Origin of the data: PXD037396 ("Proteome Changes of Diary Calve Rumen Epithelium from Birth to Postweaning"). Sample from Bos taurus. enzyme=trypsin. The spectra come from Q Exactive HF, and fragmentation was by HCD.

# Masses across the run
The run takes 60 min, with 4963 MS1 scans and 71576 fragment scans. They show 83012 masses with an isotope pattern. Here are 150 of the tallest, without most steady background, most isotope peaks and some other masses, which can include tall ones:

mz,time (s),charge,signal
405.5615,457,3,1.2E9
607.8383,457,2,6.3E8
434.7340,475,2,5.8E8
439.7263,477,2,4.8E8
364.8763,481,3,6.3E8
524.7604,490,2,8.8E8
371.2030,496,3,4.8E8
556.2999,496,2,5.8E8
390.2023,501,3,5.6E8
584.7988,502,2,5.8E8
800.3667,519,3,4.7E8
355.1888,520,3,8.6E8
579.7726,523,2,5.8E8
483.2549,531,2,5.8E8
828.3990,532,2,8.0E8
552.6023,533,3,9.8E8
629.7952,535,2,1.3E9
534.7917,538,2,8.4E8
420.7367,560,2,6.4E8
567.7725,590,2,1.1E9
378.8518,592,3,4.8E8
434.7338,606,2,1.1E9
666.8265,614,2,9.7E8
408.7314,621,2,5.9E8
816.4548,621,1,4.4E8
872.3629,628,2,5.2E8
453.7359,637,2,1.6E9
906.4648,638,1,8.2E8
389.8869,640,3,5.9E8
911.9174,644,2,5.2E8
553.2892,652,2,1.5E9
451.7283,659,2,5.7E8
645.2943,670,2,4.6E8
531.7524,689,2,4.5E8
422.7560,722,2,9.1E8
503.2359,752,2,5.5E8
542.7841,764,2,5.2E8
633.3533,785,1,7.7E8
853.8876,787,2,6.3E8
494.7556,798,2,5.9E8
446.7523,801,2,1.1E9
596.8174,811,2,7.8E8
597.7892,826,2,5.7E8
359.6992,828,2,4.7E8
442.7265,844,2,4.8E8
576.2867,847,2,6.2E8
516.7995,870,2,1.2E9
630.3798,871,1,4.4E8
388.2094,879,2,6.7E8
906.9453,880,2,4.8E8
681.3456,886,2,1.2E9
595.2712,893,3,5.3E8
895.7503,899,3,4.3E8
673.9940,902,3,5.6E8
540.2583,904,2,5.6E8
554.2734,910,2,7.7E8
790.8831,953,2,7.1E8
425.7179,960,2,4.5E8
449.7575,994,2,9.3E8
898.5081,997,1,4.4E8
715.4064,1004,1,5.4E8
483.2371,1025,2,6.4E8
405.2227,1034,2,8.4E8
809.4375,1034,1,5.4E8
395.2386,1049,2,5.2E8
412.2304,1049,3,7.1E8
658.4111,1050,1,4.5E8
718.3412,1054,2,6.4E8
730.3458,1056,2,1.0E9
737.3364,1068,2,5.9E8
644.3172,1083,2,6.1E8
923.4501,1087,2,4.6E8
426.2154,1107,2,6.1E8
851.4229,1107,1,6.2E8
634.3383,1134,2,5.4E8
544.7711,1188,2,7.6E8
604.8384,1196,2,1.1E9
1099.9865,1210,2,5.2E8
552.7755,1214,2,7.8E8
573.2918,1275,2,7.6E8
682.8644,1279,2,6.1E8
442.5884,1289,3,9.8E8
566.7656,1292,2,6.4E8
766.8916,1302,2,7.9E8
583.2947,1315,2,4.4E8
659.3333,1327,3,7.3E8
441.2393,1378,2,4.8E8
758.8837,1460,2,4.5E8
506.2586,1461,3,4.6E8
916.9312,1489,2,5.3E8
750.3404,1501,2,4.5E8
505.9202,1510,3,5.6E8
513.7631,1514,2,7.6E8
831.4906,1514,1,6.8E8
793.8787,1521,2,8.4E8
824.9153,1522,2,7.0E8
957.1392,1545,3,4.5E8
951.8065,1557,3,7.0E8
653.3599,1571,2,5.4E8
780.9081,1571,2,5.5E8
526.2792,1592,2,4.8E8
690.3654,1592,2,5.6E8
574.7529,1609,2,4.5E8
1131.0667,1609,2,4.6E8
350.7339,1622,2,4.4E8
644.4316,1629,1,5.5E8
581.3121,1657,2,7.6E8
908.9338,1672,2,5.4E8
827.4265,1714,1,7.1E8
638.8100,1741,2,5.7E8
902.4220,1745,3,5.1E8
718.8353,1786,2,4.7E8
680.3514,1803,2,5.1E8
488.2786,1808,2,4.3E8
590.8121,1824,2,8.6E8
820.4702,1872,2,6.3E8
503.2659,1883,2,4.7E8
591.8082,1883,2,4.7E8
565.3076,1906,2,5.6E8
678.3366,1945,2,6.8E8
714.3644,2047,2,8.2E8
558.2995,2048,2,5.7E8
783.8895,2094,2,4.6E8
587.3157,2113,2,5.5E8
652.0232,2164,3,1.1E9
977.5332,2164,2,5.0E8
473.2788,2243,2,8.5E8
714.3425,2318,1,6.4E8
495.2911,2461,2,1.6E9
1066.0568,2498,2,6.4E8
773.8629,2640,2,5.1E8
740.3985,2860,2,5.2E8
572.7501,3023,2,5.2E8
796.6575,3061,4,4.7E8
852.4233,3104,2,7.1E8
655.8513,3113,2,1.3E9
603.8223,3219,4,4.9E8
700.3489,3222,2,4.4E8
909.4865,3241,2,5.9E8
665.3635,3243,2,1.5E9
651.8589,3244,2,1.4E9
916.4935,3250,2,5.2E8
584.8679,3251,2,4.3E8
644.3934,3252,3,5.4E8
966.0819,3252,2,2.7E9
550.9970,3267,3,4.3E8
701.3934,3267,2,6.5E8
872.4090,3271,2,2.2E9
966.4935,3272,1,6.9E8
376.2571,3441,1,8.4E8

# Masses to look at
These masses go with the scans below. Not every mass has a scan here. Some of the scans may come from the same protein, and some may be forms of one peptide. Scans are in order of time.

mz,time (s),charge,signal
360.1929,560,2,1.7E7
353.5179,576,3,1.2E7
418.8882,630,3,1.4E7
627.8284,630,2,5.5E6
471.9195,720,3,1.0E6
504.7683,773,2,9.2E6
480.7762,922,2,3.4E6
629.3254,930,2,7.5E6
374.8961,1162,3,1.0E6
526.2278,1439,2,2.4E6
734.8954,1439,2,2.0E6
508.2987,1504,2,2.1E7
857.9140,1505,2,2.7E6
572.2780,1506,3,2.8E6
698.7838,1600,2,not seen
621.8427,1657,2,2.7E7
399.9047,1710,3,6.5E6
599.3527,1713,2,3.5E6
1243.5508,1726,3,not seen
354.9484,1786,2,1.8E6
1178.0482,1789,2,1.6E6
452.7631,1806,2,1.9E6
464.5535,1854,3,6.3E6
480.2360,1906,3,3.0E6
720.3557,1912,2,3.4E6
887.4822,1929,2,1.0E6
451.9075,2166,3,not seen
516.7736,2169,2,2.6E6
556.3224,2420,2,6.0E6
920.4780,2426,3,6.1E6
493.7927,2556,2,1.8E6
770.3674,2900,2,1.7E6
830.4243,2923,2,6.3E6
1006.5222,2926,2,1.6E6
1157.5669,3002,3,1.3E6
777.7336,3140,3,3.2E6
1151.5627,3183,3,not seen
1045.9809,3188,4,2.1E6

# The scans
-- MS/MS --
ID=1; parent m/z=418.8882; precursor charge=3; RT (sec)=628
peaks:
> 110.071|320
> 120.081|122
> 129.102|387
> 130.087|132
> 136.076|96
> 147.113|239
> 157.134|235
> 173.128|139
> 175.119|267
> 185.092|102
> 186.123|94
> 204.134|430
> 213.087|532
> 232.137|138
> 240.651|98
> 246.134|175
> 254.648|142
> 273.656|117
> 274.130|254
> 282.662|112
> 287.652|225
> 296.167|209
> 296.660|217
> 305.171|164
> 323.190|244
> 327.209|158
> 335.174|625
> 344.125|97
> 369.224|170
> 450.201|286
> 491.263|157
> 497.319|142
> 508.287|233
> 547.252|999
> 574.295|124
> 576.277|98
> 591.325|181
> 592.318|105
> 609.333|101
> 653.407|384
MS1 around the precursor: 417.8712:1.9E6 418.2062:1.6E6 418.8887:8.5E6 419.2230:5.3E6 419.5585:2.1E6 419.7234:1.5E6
Peptide call: KEIHTVPDMGK
Conf.: 99%
Protein: Serine/threonine-protein phosphatase 2A activator (PTPA, Q2KJ44)
Assignments: imm(H) (110.071), y1-H2O (129.102), y1-NH3 (130.087), y1 (147.113), int PD-CO (185.092), y2-H2O (186.123), y2 (204.134), int PD (213.087), b4-NH3(2+) (246.134), b4(2+) (254.648), y5(2+) (274.130), b5-H2O(2+) (296.167), b5-NH3(2+) (296.660), b5(2+) (305.171), y3 (335.174), int PDM (344.125), y4 (450.201), b4-NH3 (491.263), b4 (508.287), y5 (547.252), b5-H2O (591.325), b5 (609.333)

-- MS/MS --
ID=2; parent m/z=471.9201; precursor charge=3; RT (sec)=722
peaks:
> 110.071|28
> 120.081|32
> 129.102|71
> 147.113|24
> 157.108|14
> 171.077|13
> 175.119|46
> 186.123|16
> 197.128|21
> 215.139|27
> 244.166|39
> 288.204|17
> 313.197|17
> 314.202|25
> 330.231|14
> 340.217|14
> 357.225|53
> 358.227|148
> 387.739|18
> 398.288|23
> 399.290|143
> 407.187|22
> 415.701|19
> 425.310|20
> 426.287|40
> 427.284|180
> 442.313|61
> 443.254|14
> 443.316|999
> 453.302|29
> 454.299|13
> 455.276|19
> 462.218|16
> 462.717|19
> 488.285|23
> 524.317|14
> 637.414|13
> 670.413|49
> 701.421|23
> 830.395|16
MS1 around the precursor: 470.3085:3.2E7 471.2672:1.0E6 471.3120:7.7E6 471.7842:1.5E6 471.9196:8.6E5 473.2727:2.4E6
Peptide call: RAQVLGASEEPTR
Conf.: 90%
Protein: Basement membrane-specific heparan sulfate proteoglycan core protein (HSPG2, A0AAA9TDR0)
Assignments: y1-H2O (157.108), y1 (175.119), b6(2+) (313.197), b4 (455.276)

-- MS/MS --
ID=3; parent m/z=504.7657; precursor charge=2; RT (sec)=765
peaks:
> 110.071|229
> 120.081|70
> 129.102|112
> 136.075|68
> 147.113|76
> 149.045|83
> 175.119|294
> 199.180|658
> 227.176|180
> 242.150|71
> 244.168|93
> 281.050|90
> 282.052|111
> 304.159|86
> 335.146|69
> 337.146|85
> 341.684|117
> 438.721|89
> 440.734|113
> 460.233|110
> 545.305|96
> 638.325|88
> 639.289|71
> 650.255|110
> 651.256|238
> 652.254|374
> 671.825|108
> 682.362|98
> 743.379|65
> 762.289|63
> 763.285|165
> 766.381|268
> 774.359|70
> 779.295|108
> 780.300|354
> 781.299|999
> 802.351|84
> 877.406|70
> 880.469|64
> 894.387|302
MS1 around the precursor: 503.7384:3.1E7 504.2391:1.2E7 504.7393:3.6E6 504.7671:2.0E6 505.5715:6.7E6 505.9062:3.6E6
Peptide call: GAPTHLEQR
Conf.: 98%
Protein: Basement membrane-specific heparan sulfate proteoglycan core protein (HSPG2, A0AAA9TDR0)
Assignments: imm(H) (110.071), y1 (175.119), y5(2+) (341.684), y7(2+) (440.734), y4 (545.305), y5 (682.362), y6-NH3 (766.381), y7 (880.469)

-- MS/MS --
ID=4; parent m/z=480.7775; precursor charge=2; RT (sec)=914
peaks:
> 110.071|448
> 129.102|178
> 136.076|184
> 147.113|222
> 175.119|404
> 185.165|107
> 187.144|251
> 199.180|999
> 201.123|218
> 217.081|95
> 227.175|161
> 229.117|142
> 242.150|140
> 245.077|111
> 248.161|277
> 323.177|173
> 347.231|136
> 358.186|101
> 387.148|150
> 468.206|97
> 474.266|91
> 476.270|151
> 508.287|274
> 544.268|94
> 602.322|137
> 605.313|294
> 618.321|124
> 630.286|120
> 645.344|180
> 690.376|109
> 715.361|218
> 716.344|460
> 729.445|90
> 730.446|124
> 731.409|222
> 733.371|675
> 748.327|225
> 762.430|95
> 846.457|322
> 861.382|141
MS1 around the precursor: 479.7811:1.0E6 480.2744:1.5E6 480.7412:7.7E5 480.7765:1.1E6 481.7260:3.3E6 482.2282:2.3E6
Peptide call: not identified

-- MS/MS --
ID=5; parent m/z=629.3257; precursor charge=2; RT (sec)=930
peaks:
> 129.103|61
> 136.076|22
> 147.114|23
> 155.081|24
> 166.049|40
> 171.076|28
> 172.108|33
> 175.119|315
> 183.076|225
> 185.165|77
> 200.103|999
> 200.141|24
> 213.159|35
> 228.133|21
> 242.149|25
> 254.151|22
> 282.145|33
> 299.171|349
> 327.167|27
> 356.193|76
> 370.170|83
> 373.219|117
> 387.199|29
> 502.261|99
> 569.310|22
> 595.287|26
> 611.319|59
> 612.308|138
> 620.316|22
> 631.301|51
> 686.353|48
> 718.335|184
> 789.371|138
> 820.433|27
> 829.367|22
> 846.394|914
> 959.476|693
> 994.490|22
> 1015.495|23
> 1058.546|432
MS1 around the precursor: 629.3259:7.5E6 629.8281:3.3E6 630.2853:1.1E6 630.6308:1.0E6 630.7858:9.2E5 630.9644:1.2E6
Peptide call: AQVLGASEEPTR
Conf.: 99%
Protein: Basement membrane-specific heparan sulfate proteoglycan core protein (HSPG2, A0AAA9TDR0)
Assignments: a2 (172.108), y1 (175.119), b2-NH3 (183.076), int VL-CO (185.165), b2 (200.103), int QV-CO (200.141), int VL (213.159), int QV (228.133), int LGA (242.149), b3-NH3 (282.145), b3 (299.171), y3-NH3 (356.193), y3 (373.219), y4 (502.261), prec-H2O(2+) (620.316), y5 (631.301), y6 (718.335), y7 (789.371), y8-NH3 (829.367), y8 (846.394), y9 (959.476), y10 (1058.546)

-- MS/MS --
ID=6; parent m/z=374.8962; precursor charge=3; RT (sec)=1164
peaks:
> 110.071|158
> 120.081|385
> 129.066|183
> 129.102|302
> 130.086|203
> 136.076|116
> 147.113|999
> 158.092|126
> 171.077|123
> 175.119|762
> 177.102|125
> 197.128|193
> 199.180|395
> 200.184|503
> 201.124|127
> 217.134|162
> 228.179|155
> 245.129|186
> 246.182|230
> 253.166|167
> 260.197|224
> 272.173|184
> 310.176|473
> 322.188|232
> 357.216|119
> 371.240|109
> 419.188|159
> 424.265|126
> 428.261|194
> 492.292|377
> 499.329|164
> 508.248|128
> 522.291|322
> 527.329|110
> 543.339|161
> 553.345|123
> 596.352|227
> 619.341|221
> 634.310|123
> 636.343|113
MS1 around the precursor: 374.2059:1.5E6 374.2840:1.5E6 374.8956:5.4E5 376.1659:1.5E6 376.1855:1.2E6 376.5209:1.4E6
Peptide call: RLGTVPQVPR
Conf.: 99%
Protein: Basement membrane-specific heparan sulfate proteoglycan core protein (HSPG2, A0AAA9TDR0)
Assignments: y1-NH3 (158.092), y1 (175.119), b2-NH3 (253.166), y2 (272.173), y3 (371.240), b4 (428.261), b5 (527.329), y5 (596.352)

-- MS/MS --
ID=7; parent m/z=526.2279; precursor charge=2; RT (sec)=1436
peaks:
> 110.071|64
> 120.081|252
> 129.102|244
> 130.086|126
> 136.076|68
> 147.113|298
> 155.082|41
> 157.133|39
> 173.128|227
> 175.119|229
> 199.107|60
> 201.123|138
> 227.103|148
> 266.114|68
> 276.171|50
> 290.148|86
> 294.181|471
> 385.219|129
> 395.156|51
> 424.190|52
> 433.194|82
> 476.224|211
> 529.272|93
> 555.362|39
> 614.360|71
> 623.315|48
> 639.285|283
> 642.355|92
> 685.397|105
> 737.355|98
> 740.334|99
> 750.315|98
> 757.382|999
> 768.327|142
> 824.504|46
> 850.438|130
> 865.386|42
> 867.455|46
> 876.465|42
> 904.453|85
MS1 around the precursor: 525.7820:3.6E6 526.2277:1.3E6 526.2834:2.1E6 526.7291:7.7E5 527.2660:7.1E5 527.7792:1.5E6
Peptide call: EGPEYWDR
Conf.: 99%
Protein: a variant or close relative of MHC class I antigen (A0A7U1GHM3)
Assignments: imm(Y) (136.076), y1 (175.119), b3-H2O (266.114), y2 (290.148), b4-H2O (395.156), y6-H2O(2+) (424.190), y6(2+) (433.194), y3 (476.224), y4 (639.285), y5-H2O (750.315), y5 (768.327), y6 (865.386)

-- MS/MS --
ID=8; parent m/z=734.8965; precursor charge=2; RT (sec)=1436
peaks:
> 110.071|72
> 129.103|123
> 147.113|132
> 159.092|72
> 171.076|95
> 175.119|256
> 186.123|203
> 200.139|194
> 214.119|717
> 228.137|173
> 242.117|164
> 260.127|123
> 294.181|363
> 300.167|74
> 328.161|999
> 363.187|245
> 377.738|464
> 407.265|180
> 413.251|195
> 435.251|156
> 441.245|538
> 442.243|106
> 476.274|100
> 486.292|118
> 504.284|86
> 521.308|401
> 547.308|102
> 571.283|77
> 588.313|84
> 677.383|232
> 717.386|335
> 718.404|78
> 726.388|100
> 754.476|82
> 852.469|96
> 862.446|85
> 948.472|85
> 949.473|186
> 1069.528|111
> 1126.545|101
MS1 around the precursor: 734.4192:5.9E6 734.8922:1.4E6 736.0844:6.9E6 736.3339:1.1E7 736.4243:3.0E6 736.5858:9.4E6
Peptide call: DGSLQVN[Deamidated]GGRPVLR
Conf.: 75%
Runners-up: other (25%)
Protein: Basement membrane-specific heparan sulfate proteoglycan core protein (HSPG2, A0AAA9TDR0), if the peptide is right
Assignments: y1 (175.119), y7(2+) (377.738), y8(2+) (435.251), y9-NH3(2+) (476.274), y13(2+) (677.383), prec-NH3(2+) (726.388), y8-NH3 (852.469)

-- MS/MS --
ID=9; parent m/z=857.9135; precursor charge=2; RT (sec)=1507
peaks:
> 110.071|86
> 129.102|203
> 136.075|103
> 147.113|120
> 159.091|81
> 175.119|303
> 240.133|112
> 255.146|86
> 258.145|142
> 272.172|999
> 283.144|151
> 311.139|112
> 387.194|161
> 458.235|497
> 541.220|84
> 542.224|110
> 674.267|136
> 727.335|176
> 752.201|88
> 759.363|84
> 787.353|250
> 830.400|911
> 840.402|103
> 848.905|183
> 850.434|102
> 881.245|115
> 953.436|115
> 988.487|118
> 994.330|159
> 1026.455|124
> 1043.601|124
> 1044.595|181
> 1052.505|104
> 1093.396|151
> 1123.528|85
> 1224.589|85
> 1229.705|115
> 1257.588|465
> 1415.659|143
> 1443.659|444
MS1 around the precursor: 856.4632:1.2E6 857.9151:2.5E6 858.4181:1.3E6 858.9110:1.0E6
Peptide call: YFYTAVSRPGDGEPR
Conf.: 90%
Protein: MHC class I antigen (A0A7U1GHM3)
Assignments: imm(Y) (136.075), y1 (175.119), int AVS-H2O (240.133), y2-NH3 (255.146), int AVS (258.145), y2 (272.172), a2 (283.144), b2 (311.139), y4 (458.235), y7 (727.335), prec-H2O(2+) (848.905), y9-NH3 (953.436), b8 (988.487), y10-NH3 (1052.505), y12-NH3 (1224.589), b11 (1257.588), a13 (1415.659), b13 (1443.659)

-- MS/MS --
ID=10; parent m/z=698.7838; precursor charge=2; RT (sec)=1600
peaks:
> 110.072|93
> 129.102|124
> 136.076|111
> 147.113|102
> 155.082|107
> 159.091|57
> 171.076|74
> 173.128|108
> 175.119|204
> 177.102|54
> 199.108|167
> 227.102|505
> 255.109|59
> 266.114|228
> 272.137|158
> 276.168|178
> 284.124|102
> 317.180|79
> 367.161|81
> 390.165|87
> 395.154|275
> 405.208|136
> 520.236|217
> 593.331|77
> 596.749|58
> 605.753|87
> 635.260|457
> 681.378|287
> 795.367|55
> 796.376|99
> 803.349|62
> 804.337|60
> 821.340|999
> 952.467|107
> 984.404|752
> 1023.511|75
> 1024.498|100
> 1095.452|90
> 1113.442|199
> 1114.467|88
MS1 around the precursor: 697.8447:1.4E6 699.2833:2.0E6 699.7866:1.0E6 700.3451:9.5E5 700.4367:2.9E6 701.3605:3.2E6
Peptide call: EGPEYWDDETR
Conf.: 99%
Protein: MHC class I antigen (A0A7U1GHM3)
Assignments: imm(Y) (136.076), int GP (155.082), imm(W) (159.091), y1 (175.119), int PE-CO (199.108), int PE (227.102), b3-H2O (266.114), y2 (276.168), b3 (284.124), int PEY (390.165), b4-H2O (395.154), y3 (405.208), y4 (520.236), y9-H2O(2+) (596.749), y9(2+) (605.753), y5 (635.260), y6 (821.340), y7 (984.404), y8 (1113.442)

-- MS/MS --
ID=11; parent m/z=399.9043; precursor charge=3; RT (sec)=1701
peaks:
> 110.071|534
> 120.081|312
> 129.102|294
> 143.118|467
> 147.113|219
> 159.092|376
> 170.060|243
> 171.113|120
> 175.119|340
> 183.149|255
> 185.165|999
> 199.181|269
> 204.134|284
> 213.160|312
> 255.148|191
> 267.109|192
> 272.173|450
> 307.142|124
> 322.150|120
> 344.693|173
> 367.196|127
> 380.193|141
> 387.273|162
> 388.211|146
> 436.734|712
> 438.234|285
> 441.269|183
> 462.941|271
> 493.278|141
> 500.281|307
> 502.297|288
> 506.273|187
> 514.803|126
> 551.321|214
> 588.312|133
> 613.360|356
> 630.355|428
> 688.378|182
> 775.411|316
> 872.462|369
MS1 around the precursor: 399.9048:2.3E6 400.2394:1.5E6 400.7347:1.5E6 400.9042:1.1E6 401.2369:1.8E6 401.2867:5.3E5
Peptide call: VIIPSHLAYGK
Conf.: 99%
Protein: Peptidyl-prolyl cis-trans isomerase FKBP11 (FKBP11, Q2YDL5)
Assignments: imm(H) (110.071), y1-H2O (129.102), y1 (147.113), a2 (185.165), y2 (204.134), b2 (213.160), int PSH (322.150), y6(2+) (344.693), y3 (367.196), y7(2+) (388.211), y8(2+) (436.734), y4 (438.234), y9(2+) (493.278), int PSHLA (506.273), y5 (551.321), y6 (688.378), y7 (775.411), y8 (872.462)

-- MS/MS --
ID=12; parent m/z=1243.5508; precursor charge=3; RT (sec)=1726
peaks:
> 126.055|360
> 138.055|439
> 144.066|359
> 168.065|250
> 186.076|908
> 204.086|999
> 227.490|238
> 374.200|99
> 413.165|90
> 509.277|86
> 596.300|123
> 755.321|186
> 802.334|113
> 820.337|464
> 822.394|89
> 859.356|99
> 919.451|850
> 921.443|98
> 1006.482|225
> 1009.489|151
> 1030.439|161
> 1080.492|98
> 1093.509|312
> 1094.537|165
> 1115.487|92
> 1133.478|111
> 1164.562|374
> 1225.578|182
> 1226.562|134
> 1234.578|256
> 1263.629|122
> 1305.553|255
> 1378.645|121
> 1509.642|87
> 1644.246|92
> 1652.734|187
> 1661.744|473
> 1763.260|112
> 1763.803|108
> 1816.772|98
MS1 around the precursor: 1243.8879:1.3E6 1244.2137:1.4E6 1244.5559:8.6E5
Peptide call: EFHHGPDPTDTAPGEEVQDVASSPPESSFQK + O-linked sugar of composition HexNAc2 (+406.159 Da) (site open)
Conf.: 90%
Protein: Endoplasmic reticulum resident protein 44 (ERP44, Q3T0L2)
Assignments: oxonium HexNAc fragment (138.055), oxonium HexNAc fragment (144.066), oxonium HexNAc-2H2O (168.065), oxonium HexNAc-H2O (186.076), oxonium HexNAc (204.086), int PGEE (413.165), y4 (509.277), y5 (596.300), b7-H2O (802.334), b7 (820.337), y7 (822.394), b16(2+) (859.356), y8 (919.451), y9 (1006.482), y19(2+) (1009.489), b19(2+) (1030.439), y10 (1093.509), b21(2+) (1115.487), b10 (1133.478), y11 (1164.562), y12 (1263.629), b12 (1305.553), y13 (1378.645), Y0(2+) (1661.744), Y1(2+) (1763.260), b17 (1816.772)

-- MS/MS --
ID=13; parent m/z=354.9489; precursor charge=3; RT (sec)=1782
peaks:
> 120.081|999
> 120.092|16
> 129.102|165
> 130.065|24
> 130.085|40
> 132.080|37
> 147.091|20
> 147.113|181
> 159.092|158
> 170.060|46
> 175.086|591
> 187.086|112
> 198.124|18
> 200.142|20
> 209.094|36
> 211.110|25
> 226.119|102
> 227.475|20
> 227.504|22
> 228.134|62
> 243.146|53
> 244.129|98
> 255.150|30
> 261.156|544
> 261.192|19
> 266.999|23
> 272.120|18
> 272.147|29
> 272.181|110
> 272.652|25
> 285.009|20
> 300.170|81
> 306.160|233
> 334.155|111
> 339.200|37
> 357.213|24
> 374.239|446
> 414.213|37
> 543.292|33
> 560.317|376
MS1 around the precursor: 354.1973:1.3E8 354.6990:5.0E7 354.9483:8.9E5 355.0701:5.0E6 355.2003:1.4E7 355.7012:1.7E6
Peptide call: no reliable match

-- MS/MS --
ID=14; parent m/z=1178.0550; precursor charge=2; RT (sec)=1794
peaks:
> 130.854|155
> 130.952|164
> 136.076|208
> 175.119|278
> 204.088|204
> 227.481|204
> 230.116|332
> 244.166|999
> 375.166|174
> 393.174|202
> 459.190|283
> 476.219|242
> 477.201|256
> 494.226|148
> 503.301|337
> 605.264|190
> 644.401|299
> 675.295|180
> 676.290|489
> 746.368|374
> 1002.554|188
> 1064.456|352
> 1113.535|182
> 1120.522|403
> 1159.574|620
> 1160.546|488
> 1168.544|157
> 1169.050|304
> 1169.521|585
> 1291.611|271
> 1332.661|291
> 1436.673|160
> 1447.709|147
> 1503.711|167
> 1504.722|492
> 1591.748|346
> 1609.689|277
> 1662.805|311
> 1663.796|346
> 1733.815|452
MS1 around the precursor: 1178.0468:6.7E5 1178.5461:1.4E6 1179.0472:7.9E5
Peptide call: QTYTQAASGDSDQGSDVSLTVPK
Conf.: 99%
Protein: MHC class I antigen (A0A7U1GHM3)
Assignments: imm(Y) (136.076), b2 (230.116), y2 (244.166), b3-H2O (375.166), b3 (393.174), b4-H2O (476.219), b4-NH3 (477.201), b4 (494.226), b5-NH3 (605.264), y6 (644.401), b6-NH3 (676.290), y10 (1002.554), prec-H2O(2+) (1169.050), prec-NH3(2+) (1169.521), y13 (1332.661), y14 (1447.709), y15 (1504.722), y16 (1591.748), y17 (1662.805), y17 iso1 (1663.796), y18 (1733.815)

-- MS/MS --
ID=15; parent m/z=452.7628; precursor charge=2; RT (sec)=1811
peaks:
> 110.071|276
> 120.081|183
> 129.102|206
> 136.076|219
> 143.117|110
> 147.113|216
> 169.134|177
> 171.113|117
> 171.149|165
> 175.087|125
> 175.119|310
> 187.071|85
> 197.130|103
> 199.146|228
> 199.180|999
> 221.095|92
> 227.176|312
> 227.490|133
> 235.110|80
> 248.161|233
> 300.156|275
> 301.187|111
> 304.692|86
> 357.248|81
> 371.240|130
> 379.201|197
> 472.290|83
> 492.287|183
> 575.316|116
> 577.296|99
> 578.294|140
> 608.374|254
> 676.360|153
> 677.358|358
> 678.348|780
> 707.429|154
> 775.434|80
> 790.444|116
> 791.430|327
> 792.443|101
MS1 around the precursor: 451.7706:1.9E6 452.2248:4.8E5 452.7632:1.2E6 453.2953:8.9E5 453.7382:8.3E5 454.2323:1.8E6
Peptide call: LLGEIMTK
Conf.: 99%
Protein: Inosine-5'-monophosphate dehydrogenase 2 (IMPDH2, Q3SWY3)
Assignments: y1-H2O (129.102), y1 (147.113), a2 (199.180), b2 (227.176), y2 (248.161), int LGE (300.156), y3 (379.201), y4 (492.287), y6 (678.348), y7 (791.430)

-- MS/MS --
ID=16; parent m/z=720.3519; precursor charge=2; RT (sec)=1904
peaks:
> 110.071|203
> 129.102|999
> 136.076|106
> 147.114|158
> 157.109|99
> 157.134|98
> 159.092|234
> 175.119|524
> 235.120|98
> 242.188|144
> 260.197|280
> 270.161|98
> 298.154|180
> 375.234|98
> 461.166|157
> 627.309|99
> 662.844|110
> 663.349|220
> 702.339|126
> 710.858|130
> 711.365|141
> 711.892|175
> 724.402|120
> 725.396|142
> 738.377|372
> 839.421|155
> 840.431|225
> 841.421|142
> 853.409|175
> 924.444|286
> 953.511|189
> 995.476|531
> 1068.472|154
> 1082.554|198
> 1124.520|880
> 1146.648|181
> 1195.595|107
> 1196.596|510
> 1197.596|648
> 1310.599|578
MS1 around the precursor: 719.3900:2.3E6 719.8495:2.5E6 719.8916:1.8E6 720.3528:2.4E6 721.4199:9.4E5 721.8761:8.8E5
Peptide call: KWEAADYAESLR as its M+1 isotope
Conf.: 99%
Protein: MHC class I antigen (A0A7U1GHM3)
Assignments: imm(Y) (136.076), y1-H2O (157.109), imm(W) (159.092), y1 (175.119), b2-NH3 (298.154), y3 (375.234), y6 (738.377), y7 (853.409), y8 (924.444), y9 (995.476), y10 (1124.520), y11 (1310.599)

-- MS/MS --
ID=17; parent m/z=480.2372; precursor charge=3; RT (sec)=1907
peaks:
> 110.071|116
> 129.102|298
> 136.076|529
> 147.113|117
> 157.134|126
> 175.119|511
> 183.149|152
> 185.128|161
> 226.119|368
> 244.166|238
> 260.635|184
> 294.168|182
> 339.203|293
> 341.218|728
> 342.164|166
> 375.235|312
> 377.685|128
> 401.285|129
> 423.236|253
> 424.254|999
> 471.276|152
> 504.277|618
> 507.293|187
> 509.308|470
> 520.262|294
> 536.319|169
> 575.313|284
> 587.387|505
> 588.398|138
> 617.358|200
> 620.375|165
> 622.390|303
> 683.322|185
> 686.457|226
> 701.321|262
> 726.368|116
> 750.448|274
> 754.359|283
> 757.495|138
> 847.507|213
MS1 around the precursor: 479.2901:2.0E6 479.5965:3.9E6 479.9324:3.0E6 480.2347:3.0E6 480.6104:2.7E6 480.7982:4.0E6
Peptide call: KWEAADYAESLR
Conf.: 50%
Runners-up: KWEAEGYAESLR (35%)
Another sequence also explains some of the peaks.
Protein: MHC class I antigen (A0A7U1GHM3), if the peptide is right
Assignments, assuming the first: imm(Y) (136.076), y1 (175.119), b6-H2O(2+) (342.164), y3 (375.235), y4 (504.277), y5 (575.313), b6 (701.321)
Probably mixed in: LPQLPAPPK (2+, m/z 480.80): y1 (147.113), y2 (244.166), b3 (339.203), y3 (341.218), y5 (509.308), b6 (620.375), y6 (622.390), y7 (750.448), y8 (847.507)

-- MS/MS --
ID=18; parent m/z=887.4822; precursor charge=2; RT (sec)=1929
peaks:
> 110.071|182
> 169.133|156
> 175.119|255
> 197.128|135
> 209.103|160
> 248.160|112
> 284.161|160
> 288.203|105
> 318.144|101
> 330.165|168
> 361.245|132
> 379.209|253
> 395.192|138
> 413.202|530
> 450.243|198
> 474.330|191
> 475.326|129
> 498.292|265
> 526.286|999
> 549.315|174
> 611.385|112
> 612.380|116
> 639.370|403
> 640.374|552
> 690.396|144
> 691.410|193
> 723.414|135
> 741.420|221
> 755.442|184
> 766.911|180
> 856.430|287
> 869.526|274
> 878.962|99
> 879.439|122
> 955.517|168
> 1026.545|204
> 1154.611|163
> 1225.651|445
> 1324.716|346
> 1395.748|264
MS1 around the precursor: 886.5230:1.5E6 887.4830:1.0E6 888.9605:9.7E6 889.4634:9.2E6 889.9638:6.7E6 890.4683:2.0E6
Peptide call: LQHAVAQAAEPLEGALR
Conf.: 99%
Protein: Cysteine--tRNA ligase, cytoplasmic (CARS1, A0AAF6DLF4)
Assignments: imm(H) (110.071), y1 (175.119), int HA (209.103), y2 (288.203), b3 (379.209), b4 (450.243), b5 (549.315), y6-H2O (640.374), y7 (755.442), y15(2+) (766.911), prec-NH3(2+) (878.962), y9 (955.517), y10 (1026.545), y11 (1154.611), y12 (1225.651), y13 (1324.716), y14 (1395.748)

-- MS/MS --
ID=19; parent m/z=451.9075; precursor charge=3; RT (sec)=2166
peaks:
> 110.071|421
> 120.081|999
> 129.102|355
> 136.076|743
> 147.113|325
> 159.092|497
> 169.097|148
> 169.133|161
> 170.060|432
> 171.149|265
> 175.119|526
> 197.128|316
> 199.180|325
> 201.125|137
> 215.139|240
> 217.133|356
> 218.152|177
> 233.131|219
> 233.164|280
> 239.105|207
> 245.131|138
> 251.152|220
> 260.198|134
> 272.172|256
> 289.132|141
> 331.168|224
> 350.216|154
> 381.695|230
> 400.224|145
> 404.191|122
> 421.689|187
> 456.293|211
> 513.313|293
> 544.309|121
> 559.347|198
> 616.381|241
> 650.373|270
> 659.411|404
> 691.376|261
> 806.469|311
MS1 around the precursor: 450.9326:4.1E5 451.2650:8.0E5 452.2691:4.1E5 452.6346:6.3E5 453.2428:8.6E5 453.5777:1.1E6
Peptide call: WFEIQHIQPR
Conf.: 99%
Protein: Ribonuclease K6 (RNASE6, P08904)
Assignments: imm(H) (110.071), imm(F) (120.081), imm(W) (159.092), y1 (175.119), y2 (272.172), y4 (513.313), y5 (650.373)

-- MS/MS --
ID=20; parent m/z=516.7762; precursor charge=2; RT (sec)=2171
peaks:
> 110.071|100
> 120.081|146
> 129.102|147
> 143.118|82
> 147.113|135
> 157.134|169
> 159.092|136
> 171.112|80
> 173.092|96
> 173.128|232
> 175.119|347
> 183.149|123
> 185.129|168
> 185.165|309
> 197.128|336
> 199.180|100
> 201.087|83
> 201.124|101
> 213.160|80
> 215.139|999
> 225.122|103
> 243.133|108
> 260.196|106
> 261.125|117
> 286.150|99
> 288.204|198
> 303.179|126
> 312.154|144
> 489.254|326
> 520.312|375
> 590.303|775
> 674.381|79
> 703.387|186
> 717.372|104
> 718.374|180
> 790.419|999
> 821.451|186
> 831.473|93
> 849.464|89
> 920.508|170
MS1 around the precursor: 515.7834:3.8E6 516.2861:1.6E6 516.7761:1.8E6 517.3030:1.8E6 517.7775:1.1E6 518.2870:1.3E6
Peptide call: EISLTWQR
Conf.: 99%
Protein: MHC class I antigen (A0A7U1GHM3)
Assignments: imm(W) (159.092), int IS-CO (173.128), y1 (175.119), int IS (201.124), a2 (215.139), b2-H2O (225.122), b2 (243.133), y2-NH3 (286.150), y2 (303.179), b3-H2O (312.154), y3 (489.254), y4 (590.303), y5 (703.387), y6 (790.419)

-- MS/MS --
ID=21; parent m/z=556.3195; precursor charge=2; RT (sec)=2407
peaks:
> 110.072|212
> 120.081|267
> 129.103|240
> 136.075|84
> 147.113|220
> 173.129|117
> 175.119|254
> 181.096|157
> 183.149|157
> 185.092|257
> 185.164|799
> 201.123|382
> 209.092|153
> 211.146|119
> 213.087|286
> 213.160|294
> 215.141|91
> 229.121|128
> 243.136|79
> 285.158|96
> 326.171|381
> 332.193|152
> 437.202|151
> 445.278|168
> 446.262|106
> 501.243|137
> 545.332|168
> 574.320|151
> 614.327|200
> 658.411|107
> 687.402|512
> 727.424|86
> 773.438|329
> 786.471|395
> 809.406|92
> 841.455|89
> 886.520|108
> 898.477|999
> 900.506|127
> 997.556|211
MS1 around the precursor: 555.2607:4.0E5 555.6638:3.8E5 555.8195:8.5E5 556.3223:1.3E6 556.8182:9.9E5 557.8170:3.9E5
Peptide call: DPLVIELGQK
Conf.: 99%
Protein: Peptidyl-prolyl cis-trans isomerase FKBP11 (FKBP11, Q2YDL5)
Assignments: y1-H2O (129.103), y1 (147.113), a2 (185.092), b2 (213.087), b3 (326.171), y3 (332.193), y4 (445.278), y5 (574.320), y6 (687.402), y7 (786.471)

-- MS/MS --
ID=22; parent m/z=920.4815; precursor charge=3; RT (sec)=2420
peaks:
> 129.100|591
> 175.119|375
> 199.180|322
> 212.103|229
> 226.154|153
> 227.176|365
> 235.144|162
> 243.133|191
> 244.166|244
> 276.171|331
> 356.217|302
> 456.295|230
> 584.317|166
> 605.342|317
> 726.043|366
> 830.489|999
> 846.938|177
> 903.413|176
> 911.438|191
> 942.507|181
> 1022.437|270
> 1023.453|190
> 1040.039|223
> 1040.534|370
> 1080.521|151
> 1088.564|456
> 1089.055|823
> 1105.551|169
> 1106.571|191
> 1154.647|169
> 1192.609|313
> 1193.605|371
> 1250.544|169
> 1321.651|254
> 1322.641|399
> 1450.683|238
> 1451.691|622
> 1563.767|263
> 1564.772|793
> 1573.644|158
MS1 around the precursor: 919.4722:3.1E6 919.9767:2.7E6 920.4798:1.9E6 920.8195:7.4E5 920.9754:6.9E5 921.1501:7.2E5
Peptide call: LLELDPPPKEDDENPNIPKPVSFR
Conf.: 90%
Protein: Cathelicidin-6 (CATHL6, P54228) (or a close relative)
Assignments: y1 (175.119), a2 (199.180), b2 (227.176), b3 (356.217), y5 (605.342), y7 (830.489), y18(2+) (1040.039), y18(2+) iso1 (1040.534), y19(2+) (1088.564), y10 (1154.647), y21-H2O(2+) (1193.605)

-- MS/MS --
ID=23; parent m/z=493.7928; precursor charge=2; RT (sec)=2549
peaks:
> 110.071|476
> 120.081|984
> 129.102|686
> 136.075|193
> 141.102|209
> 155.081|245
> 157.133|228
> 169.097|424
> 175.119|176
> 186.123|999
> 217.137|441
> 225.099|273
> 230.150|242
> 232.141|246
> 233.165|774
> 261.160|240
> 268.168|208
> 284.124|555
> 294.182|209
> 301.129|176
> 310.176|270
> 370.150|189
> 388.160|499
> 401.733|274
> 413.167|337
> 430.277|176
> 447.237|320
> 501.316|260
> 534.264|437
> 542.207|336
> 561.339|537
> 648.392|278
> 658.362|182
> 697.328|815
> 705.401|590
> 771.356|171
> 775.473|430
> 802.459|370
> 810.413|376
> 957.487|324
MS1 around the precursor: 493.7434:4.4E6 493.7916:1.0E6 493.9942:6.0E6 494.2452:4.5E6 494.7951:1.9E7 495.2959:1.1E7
Peptide call: ALPGFAAALR
Conf.: 99%
Protein: Phosphopantothenate--cysteine ligase (PPCS, A0A3S5ZP75)
Assignments: imm(F) (120.081), a2 (157.133), y1 (175.119), int LPG (268.168), y8(2+) (401.733), y4 (430.277), y5 (501.316), y6 (648.392), y7 (705.401), y8 (802.459)

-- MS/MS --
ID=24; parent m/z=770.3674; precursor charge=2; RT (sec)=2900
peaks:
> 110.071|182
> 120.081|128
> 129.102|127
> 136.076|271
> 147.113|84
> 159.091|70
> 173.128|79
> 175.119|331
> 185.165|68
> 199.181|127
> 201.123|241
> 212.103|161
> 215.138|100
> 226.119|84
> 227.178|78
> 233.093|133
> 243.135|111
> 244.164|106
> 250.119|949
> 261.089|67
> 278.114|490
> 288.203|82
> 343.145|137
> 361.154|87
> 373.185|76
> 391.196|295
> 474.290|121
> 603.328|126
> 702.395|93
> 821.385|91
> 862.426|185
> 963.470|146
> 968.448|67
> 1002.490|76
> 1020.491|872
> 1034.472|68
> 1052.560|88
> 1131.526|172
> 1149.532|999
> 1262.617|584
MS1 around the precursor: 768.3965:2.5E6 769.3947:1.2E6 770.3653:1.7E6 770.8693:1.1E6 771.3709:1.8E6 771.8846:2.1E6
Peptide call: NYLEGTC[Carbamidomethyl]VEWLR
Conf.: 99%
Protein: MHC class I antigen (A0A7U1GHM3)
Assignments: imm(Y) (136.076), imm(W) (159.091), y1 (175.119), int LE-CO (215.138), int LE (243.135), a2 (250.119), b2-NH3 (261.089), b2 (278.114), y2 (288.203), int TC[Carbamidomethyl]V-H2O (343.145), int TC[Carbamidomethyl]V (361.154), b3-H2O (373.185), b3 (391.196), y4 (603.328), y5 (702.395), y6 (862.426), y7 (963.470), y8-H2O (1002.490), y8 (1020.491), y9-H2O (1131.526), y9 (1149.532), y10 (1262.617)

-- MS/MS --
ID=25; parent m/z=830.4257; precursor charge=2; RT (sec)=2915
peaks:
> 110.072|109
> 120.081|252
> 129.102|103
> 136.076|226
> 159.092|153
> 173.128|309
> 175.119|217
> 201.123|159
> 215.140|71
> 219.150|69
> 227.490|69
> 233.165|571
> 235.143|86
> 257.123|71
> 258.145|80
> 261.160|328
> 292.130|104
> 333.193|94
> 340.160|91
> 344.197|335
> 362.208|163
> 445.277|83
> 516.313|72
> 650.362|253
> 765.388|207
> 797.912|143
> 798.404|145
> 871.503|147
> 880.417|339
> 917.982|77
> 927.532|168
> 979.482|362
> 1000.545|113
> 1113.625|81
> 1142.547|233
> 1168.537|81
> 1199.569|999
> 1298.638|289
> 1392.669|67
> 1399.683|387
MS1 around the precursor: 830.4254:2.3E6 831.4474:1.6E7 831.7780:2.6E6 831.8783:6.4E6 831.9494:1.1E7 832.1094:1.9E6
Peptide call: FITVGYVDDTQFVR
Conf.: 99%
Protein: MHC class I antigen (A0A7U1GHM3)
Assignments: imm(F) (120.081), imm(Y) (136.076), int TV-CO (173.128), y1 (175.119), int TV (201.123), int IT (215.140), a2 (233.165), int TVG (258.145), b2 (261.160), b3-H2O (344.197), b3 (362.208), y5 (650.362), y6 (765.388), y7 (880.417), y8 (979.482), y9 (1142.547), y10 (1199.569), y11 (1298.638), y12 (1399.683)

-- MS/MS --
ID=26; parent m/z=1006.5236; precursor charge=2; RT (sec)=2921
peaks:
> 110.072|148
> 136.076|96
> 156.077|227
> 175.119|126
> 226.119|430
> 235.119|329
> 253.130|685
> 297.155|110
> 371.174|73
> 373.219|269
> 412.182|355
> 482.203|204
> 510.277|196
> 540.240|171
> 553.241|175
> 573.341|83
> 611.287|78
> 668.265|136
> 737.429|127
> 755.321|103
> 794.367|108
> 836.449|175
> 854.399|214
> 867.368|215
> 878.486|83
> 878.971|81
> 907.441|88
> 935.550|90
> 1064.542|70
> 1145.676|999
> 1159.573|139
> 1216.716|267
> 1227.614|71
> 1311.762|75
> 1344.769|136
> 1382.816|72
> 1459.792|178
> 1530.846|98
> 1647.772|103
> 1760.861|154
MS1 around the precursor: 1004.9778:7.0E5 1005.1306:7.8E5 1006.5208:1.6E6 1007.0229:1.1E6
Peptide call: C[Carbamidomethyl]LPQ[Ammonia-loss]ADQAPLVVQVHPTR
Conf.: 75%
Runners-up: other (25%)
Protein: Basement membrane-specific heparan sulfate proteoglycan core protein (HSPG2, A0AAA9TDR0), if the peptide is right
Assignments: imm(H) (110.072), y1 (175.119), int HP (235.119), int QAP (297.155), b3 (371.174), y3 (373.219), int DQAP (412.182), b4 (482.203), y4 (510.277), b5 (553.241), y10(2+) (573.341), b6 (668.265), b8 (867.368), y8 (935.550), y10 (1145.676), y11 (1216.716), y12 (1344.769), y13 (1459.792), y14 (1530.846)

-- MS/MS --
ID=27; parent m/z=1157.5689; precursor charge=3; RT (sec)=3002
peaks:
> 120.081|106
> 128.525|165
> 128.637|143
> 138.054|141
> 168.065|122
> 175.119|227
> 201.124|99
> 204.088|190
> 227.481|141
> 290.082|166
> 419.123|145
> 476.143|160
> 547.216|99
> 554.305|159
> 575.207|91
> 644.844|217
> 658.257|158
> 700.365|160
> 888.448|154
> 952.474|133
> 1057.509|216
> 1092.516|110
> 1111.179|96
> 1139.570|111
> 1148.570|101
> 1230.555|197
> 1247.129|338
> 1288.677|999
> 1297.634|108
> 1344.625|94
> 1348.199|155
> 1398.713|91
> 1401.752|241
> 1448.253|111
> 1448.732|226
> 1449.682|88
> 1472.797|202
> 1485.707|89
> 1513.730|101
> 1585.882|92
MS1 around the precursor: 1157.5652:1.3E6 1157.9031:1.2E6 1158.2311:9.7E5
Peptide call: C[Carbamidomethyl]EEGVTVTTPSLSGTDSYLALPALTNTHHELR as its M+1 isotope
Conf.: 90%
Protein: Basement membrane-specific heparan sulfate proteoglycan core protein (HSPG2, A0AAA9TDR0)
Assignments: y1 (175.119), int VT (201.124), b2 (290.082), b3 (419.123), b4 (476.143), a5 (547.216), y4 (554.305), b5 (575.207), y11(2+) (644.844), b6-H2O (658.257), y7-H2O (888.448), y23(2+) (1247.129), y11 (1288.677), y25(2+) (1348.199), y12 (1401.752), y27(2+) (1448.253), b28-H2O(2+) (1449.682), y13 (1472.797), y14 (1585.882)

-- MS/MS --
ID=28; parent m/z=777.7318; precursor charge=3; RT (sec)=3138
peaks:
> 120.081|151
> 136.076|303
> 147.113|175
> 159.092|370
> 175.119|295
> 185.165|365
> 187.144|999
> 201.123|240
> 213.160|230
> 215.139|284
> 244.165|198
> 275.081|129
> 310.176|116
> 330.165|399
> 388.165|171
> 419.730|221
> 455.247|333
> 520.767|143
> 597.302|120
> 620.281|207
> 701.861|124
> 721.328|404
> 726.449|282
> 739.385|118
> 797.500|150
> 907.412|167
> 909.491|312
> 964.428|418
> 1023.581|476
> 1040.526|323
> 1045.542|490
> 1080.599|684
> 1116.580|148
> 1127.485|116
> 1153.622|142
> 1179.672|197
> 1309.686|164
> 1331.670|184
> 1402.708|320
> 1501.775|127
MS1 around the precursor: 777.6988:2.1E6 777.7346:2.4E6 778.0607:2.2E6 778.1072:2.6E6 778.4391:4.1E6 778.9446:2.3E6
Peptide call: TLDLNC[Carbamidomethyl]LVASQAPHTITWYK
Conf.: 99%
Protein: Basement membrane-specific heparan sulfate proteoglycan core protein (HSPG2, A0AAA9TDR0)
Assignments: imm(Y) (136.076), y1 (147.113), imm(W) (159.092), a2 (187.144), b2 (215.139), y2 (310.176), b3 (330.165), int LNC[Carbamidomethyl] (388.165), y4 (597.302), y12(2+) (701.861), y8 (1045.542), y9 (1116.580), y11 (1331.670), y12 (1402.708), y13 (1501.775)

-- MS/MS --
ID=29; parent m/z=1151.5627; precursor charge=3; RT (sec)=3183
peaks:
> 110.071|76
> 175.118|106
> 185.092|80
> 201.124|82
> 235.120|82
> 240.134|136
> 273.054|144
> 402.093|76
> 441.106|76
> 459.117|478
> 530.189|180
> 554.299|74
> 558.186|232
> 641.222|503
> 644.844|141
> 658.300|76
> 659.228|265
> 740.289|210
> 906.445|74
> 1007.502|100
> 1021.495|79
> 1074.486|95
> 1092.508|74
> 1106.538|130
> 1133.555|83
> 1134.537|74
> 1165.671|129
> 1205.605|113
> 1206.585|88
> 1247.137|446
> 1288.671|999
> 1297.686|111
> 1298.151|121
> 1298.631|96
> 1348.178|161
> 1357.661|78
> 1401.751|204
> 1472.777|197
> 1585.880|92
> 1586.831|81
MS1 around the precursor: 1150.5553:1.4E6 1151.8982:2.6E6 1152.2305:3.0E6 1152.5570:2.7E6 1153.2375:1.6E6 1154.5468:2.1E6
Peptide call: C[Pyro-carbamidomethyl]EEGVTVTTPSLSGTDSYLALPALTNTHHELR
Conf.: 75%
Runners-up: other (25%)
Protein: Basement membrane-specific heparan sulfate proteoglycan core protein (HSPG2, A0AAA9TDR0), if the peptide is right
Assignments: imm(H) (110.071), y1 (175.118), int PS (185.092), int VT (201.124), b2 (273.054), b3 (402.093), b4-H2O (441.106), b4 (459.117), a5 (530.189), y4 (554.299), b5 (558.186), b6-H2O (641.222), y11(2+) (644.844), b6 (659.228), b7-H2O (740.289), y7 (906.445), y8 (1007.502), y23(2+) (1247.137), y11 (1288.671), y24(2+) (1297.686), y25(2+) (1348.178), y12 (1401.751), y13 (1472.777), y14 (1585.880)

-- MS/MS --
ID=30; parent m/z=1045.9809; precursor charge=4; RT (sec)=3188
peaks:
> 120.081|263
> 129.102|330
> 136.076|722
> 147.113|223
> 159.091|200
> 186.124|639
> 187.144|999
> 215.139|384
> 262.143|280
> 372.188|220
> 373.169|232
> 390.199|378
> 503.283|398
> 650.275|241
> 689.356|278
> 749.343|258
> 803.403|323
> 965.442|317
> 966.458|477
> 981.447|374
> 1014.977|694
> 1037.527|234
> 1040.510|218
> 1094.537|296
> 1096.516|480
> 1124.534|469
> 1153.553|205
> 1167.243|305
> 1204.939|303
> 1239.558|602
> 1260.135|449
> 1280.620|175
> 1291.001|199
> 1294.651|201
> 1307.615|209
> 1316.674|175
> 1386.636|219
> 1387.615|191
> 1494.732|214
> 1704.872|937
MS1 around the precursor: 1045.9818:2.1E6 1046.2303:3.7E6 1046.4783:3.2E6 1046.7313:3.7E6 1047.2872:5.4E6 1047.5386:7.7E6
Peptide call: YSGDNIVYKPPGHSAPDMVYLGSMTNFDGTYNWIQDK
Conf.: 90%
Protein: Endoplasmic reticulum resident protein 44 (ERP44, Q3T0L2)
Assignments: imm(F) (120.081), y1-H2O (129.102), imm(Y) (136.076), y1 (147.113), imm(W) (159.091), y2 (262.143), y3-H2O (372.188), y3-NH3 (373.169), y3 (390.199), y4 (503.283), b6 (650.275), y5 (689.356), b7 (749.343), y6 (803.403), b18(2+) (965.442), y7 (966.458), b27(3+) (981.447), b19(2+) (1014.977), b9 (1040.510), b20(2+) (1096.516), y9 (1124.534), y10 (1239.558), y11 (1386.636)

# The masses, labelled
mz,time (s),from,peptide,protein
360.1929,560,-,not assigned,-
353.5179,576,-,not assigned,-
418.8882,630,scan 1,KEIHTVPDMGK,PTPA
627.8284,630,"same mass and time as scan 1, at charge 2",KEIHTVPDMGK,PTPA
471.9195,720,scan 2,RAQVLGASEEPTR,HSPG2
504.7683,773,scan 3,GAPTHLEQR,HSPG2
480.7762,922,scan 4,not assigned,-
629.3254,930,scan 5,AQVLGASEEPTR,HSPG2
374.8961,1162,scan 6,RLGTVPQVPR,HSPG2
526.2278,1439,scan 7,EGPEYWDR,a variant or close relative of MHC class I antigen (A0A7U1GHM3)
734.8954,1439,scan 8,DGSLQVN[Deamidated]GGRPVLR (uncertain),"HSPG2, if the peptide is right"
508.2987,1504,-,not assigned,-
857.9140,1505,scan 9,YFYTAVSRPGDGEPR,MHC class I antigen (A0A7U1GHM3)
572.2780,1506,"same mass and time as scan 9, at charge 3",YFYTAVSRPGDGEPR,MHC class I antigen (A0A7U1GHM3)
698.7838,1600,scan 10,EGPEYWDDETR,MHC class I antigen (A0A7U1GHM3)
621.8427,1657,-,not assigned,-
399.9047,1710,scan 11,VIIPSHLAYGK,FKBP11
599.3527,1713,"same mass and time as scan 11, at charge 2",VIIPSHLAYGK,FKBP11
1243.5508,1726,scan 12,EFHHGPDPTDTAPGEEVQDVASSPPESSFQK + O-linked sugar of composition HexNAc2 (+406.159 Da) (site open),ERP44
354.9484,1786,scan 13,not assigned,-
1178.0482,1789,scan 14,QTYTQAASGDSDQGSDVSLTVPK,MHC class I antigen (A0A7U1GHM3)
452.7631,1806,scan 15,LLGEIMTK,IMPDH2
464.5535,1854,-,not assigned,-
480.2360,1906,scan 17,KWEAADYAESLR (uncertain),"MHC class I antigen (A0A7U1GHM3), if the peptide is right"
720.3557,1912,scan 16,KWEAADYAESLR as its M+1 isotope,MHC class I antigen (A0A7U1GHM3)
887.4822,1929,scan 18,LQHAVAQAAEPLEGALR,CARS1
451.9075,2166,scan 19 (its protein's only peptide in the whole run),WFEIQHIQPR,RNASE6 (rests on one peptide)
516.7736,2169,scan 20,EISLTWQR,MHC class I antigen (A0A7U1GHM3)
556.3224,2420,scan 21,DPLVIELGQK,FKBP11
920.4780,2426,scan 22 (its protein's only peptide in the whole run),LLELDPPPKEDDENPNIPKPVSFR,CATHL6 (or a close relative) (rests on one peptide)
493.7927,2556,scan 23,ALPGFAAALR,PPCS
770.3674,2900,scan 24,NYLEGTC[Carbamidomethyl]VEWLR,MHC class I antigen (A0A7U1GHM3)
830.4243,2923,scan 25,FITVGYVDDTQFVR,MHC class I antigen (A0A7U1GHM3)
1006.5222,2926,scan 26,C[Carbamidomethyl]LPQ[Ammonia-loss]ADQAPLVVQVHPTR (uncertain),"HSPG2, if the peptide is right"
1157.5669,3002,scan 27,C[Carbamidomethyl]EEGVTVTTPSLSGTDSYLALPALTNTHHELR as its M+1 isotope,HSPG2
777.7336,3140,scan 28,TLDLNC[Carbamidomethyl]LVASQAPHTITWYK,HSPG2
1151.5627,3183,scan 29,C[Pyro-carbamidomethyl]EEGVTVTTPSLSGTDSYLALPALTNTHHELR (uncertain),"HSPG2, if the peptide is right"
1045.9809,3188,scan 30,YSGDNIVYKPPGHSAPDMVYLGSMTNFDGTYNWIQDK,ERP44

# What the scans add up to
- Scans 2, 3, 5, 6, 27 and 28: 6 peptides of Basement membrane-specific heparan sulfate proteoglycan core protein (HSPG2, A0AAA9TDR0). These scans cover residues 189-198, 941-953, 2561-2580, 3161-3169 and 3931-3962 of its 4401 residues. Scans 8, 26 and 29 may belong here too.
- Scans 7, 9, 10, 14, 16, 20, 24 and 25: 8 peptides of MHC class I antigen (A0A7U1GHM3) or of its close relatives. Scan 17 may belong here too.
- Scans 11 and 21: 2 peptides of Peptidyl-prolyl cis-trans isomerase FKBP11 (FKBP11, Q2YDL5). These scans cover residues 83-92 and 113-123 of its 203 residues.
- Scans 12 and 30: 2 peptides of Endoplasmic reticulum resident protein 44 (ERP44, Q3T0L2). These scans cover residues 204-240 and 359-389 of its 406 residues.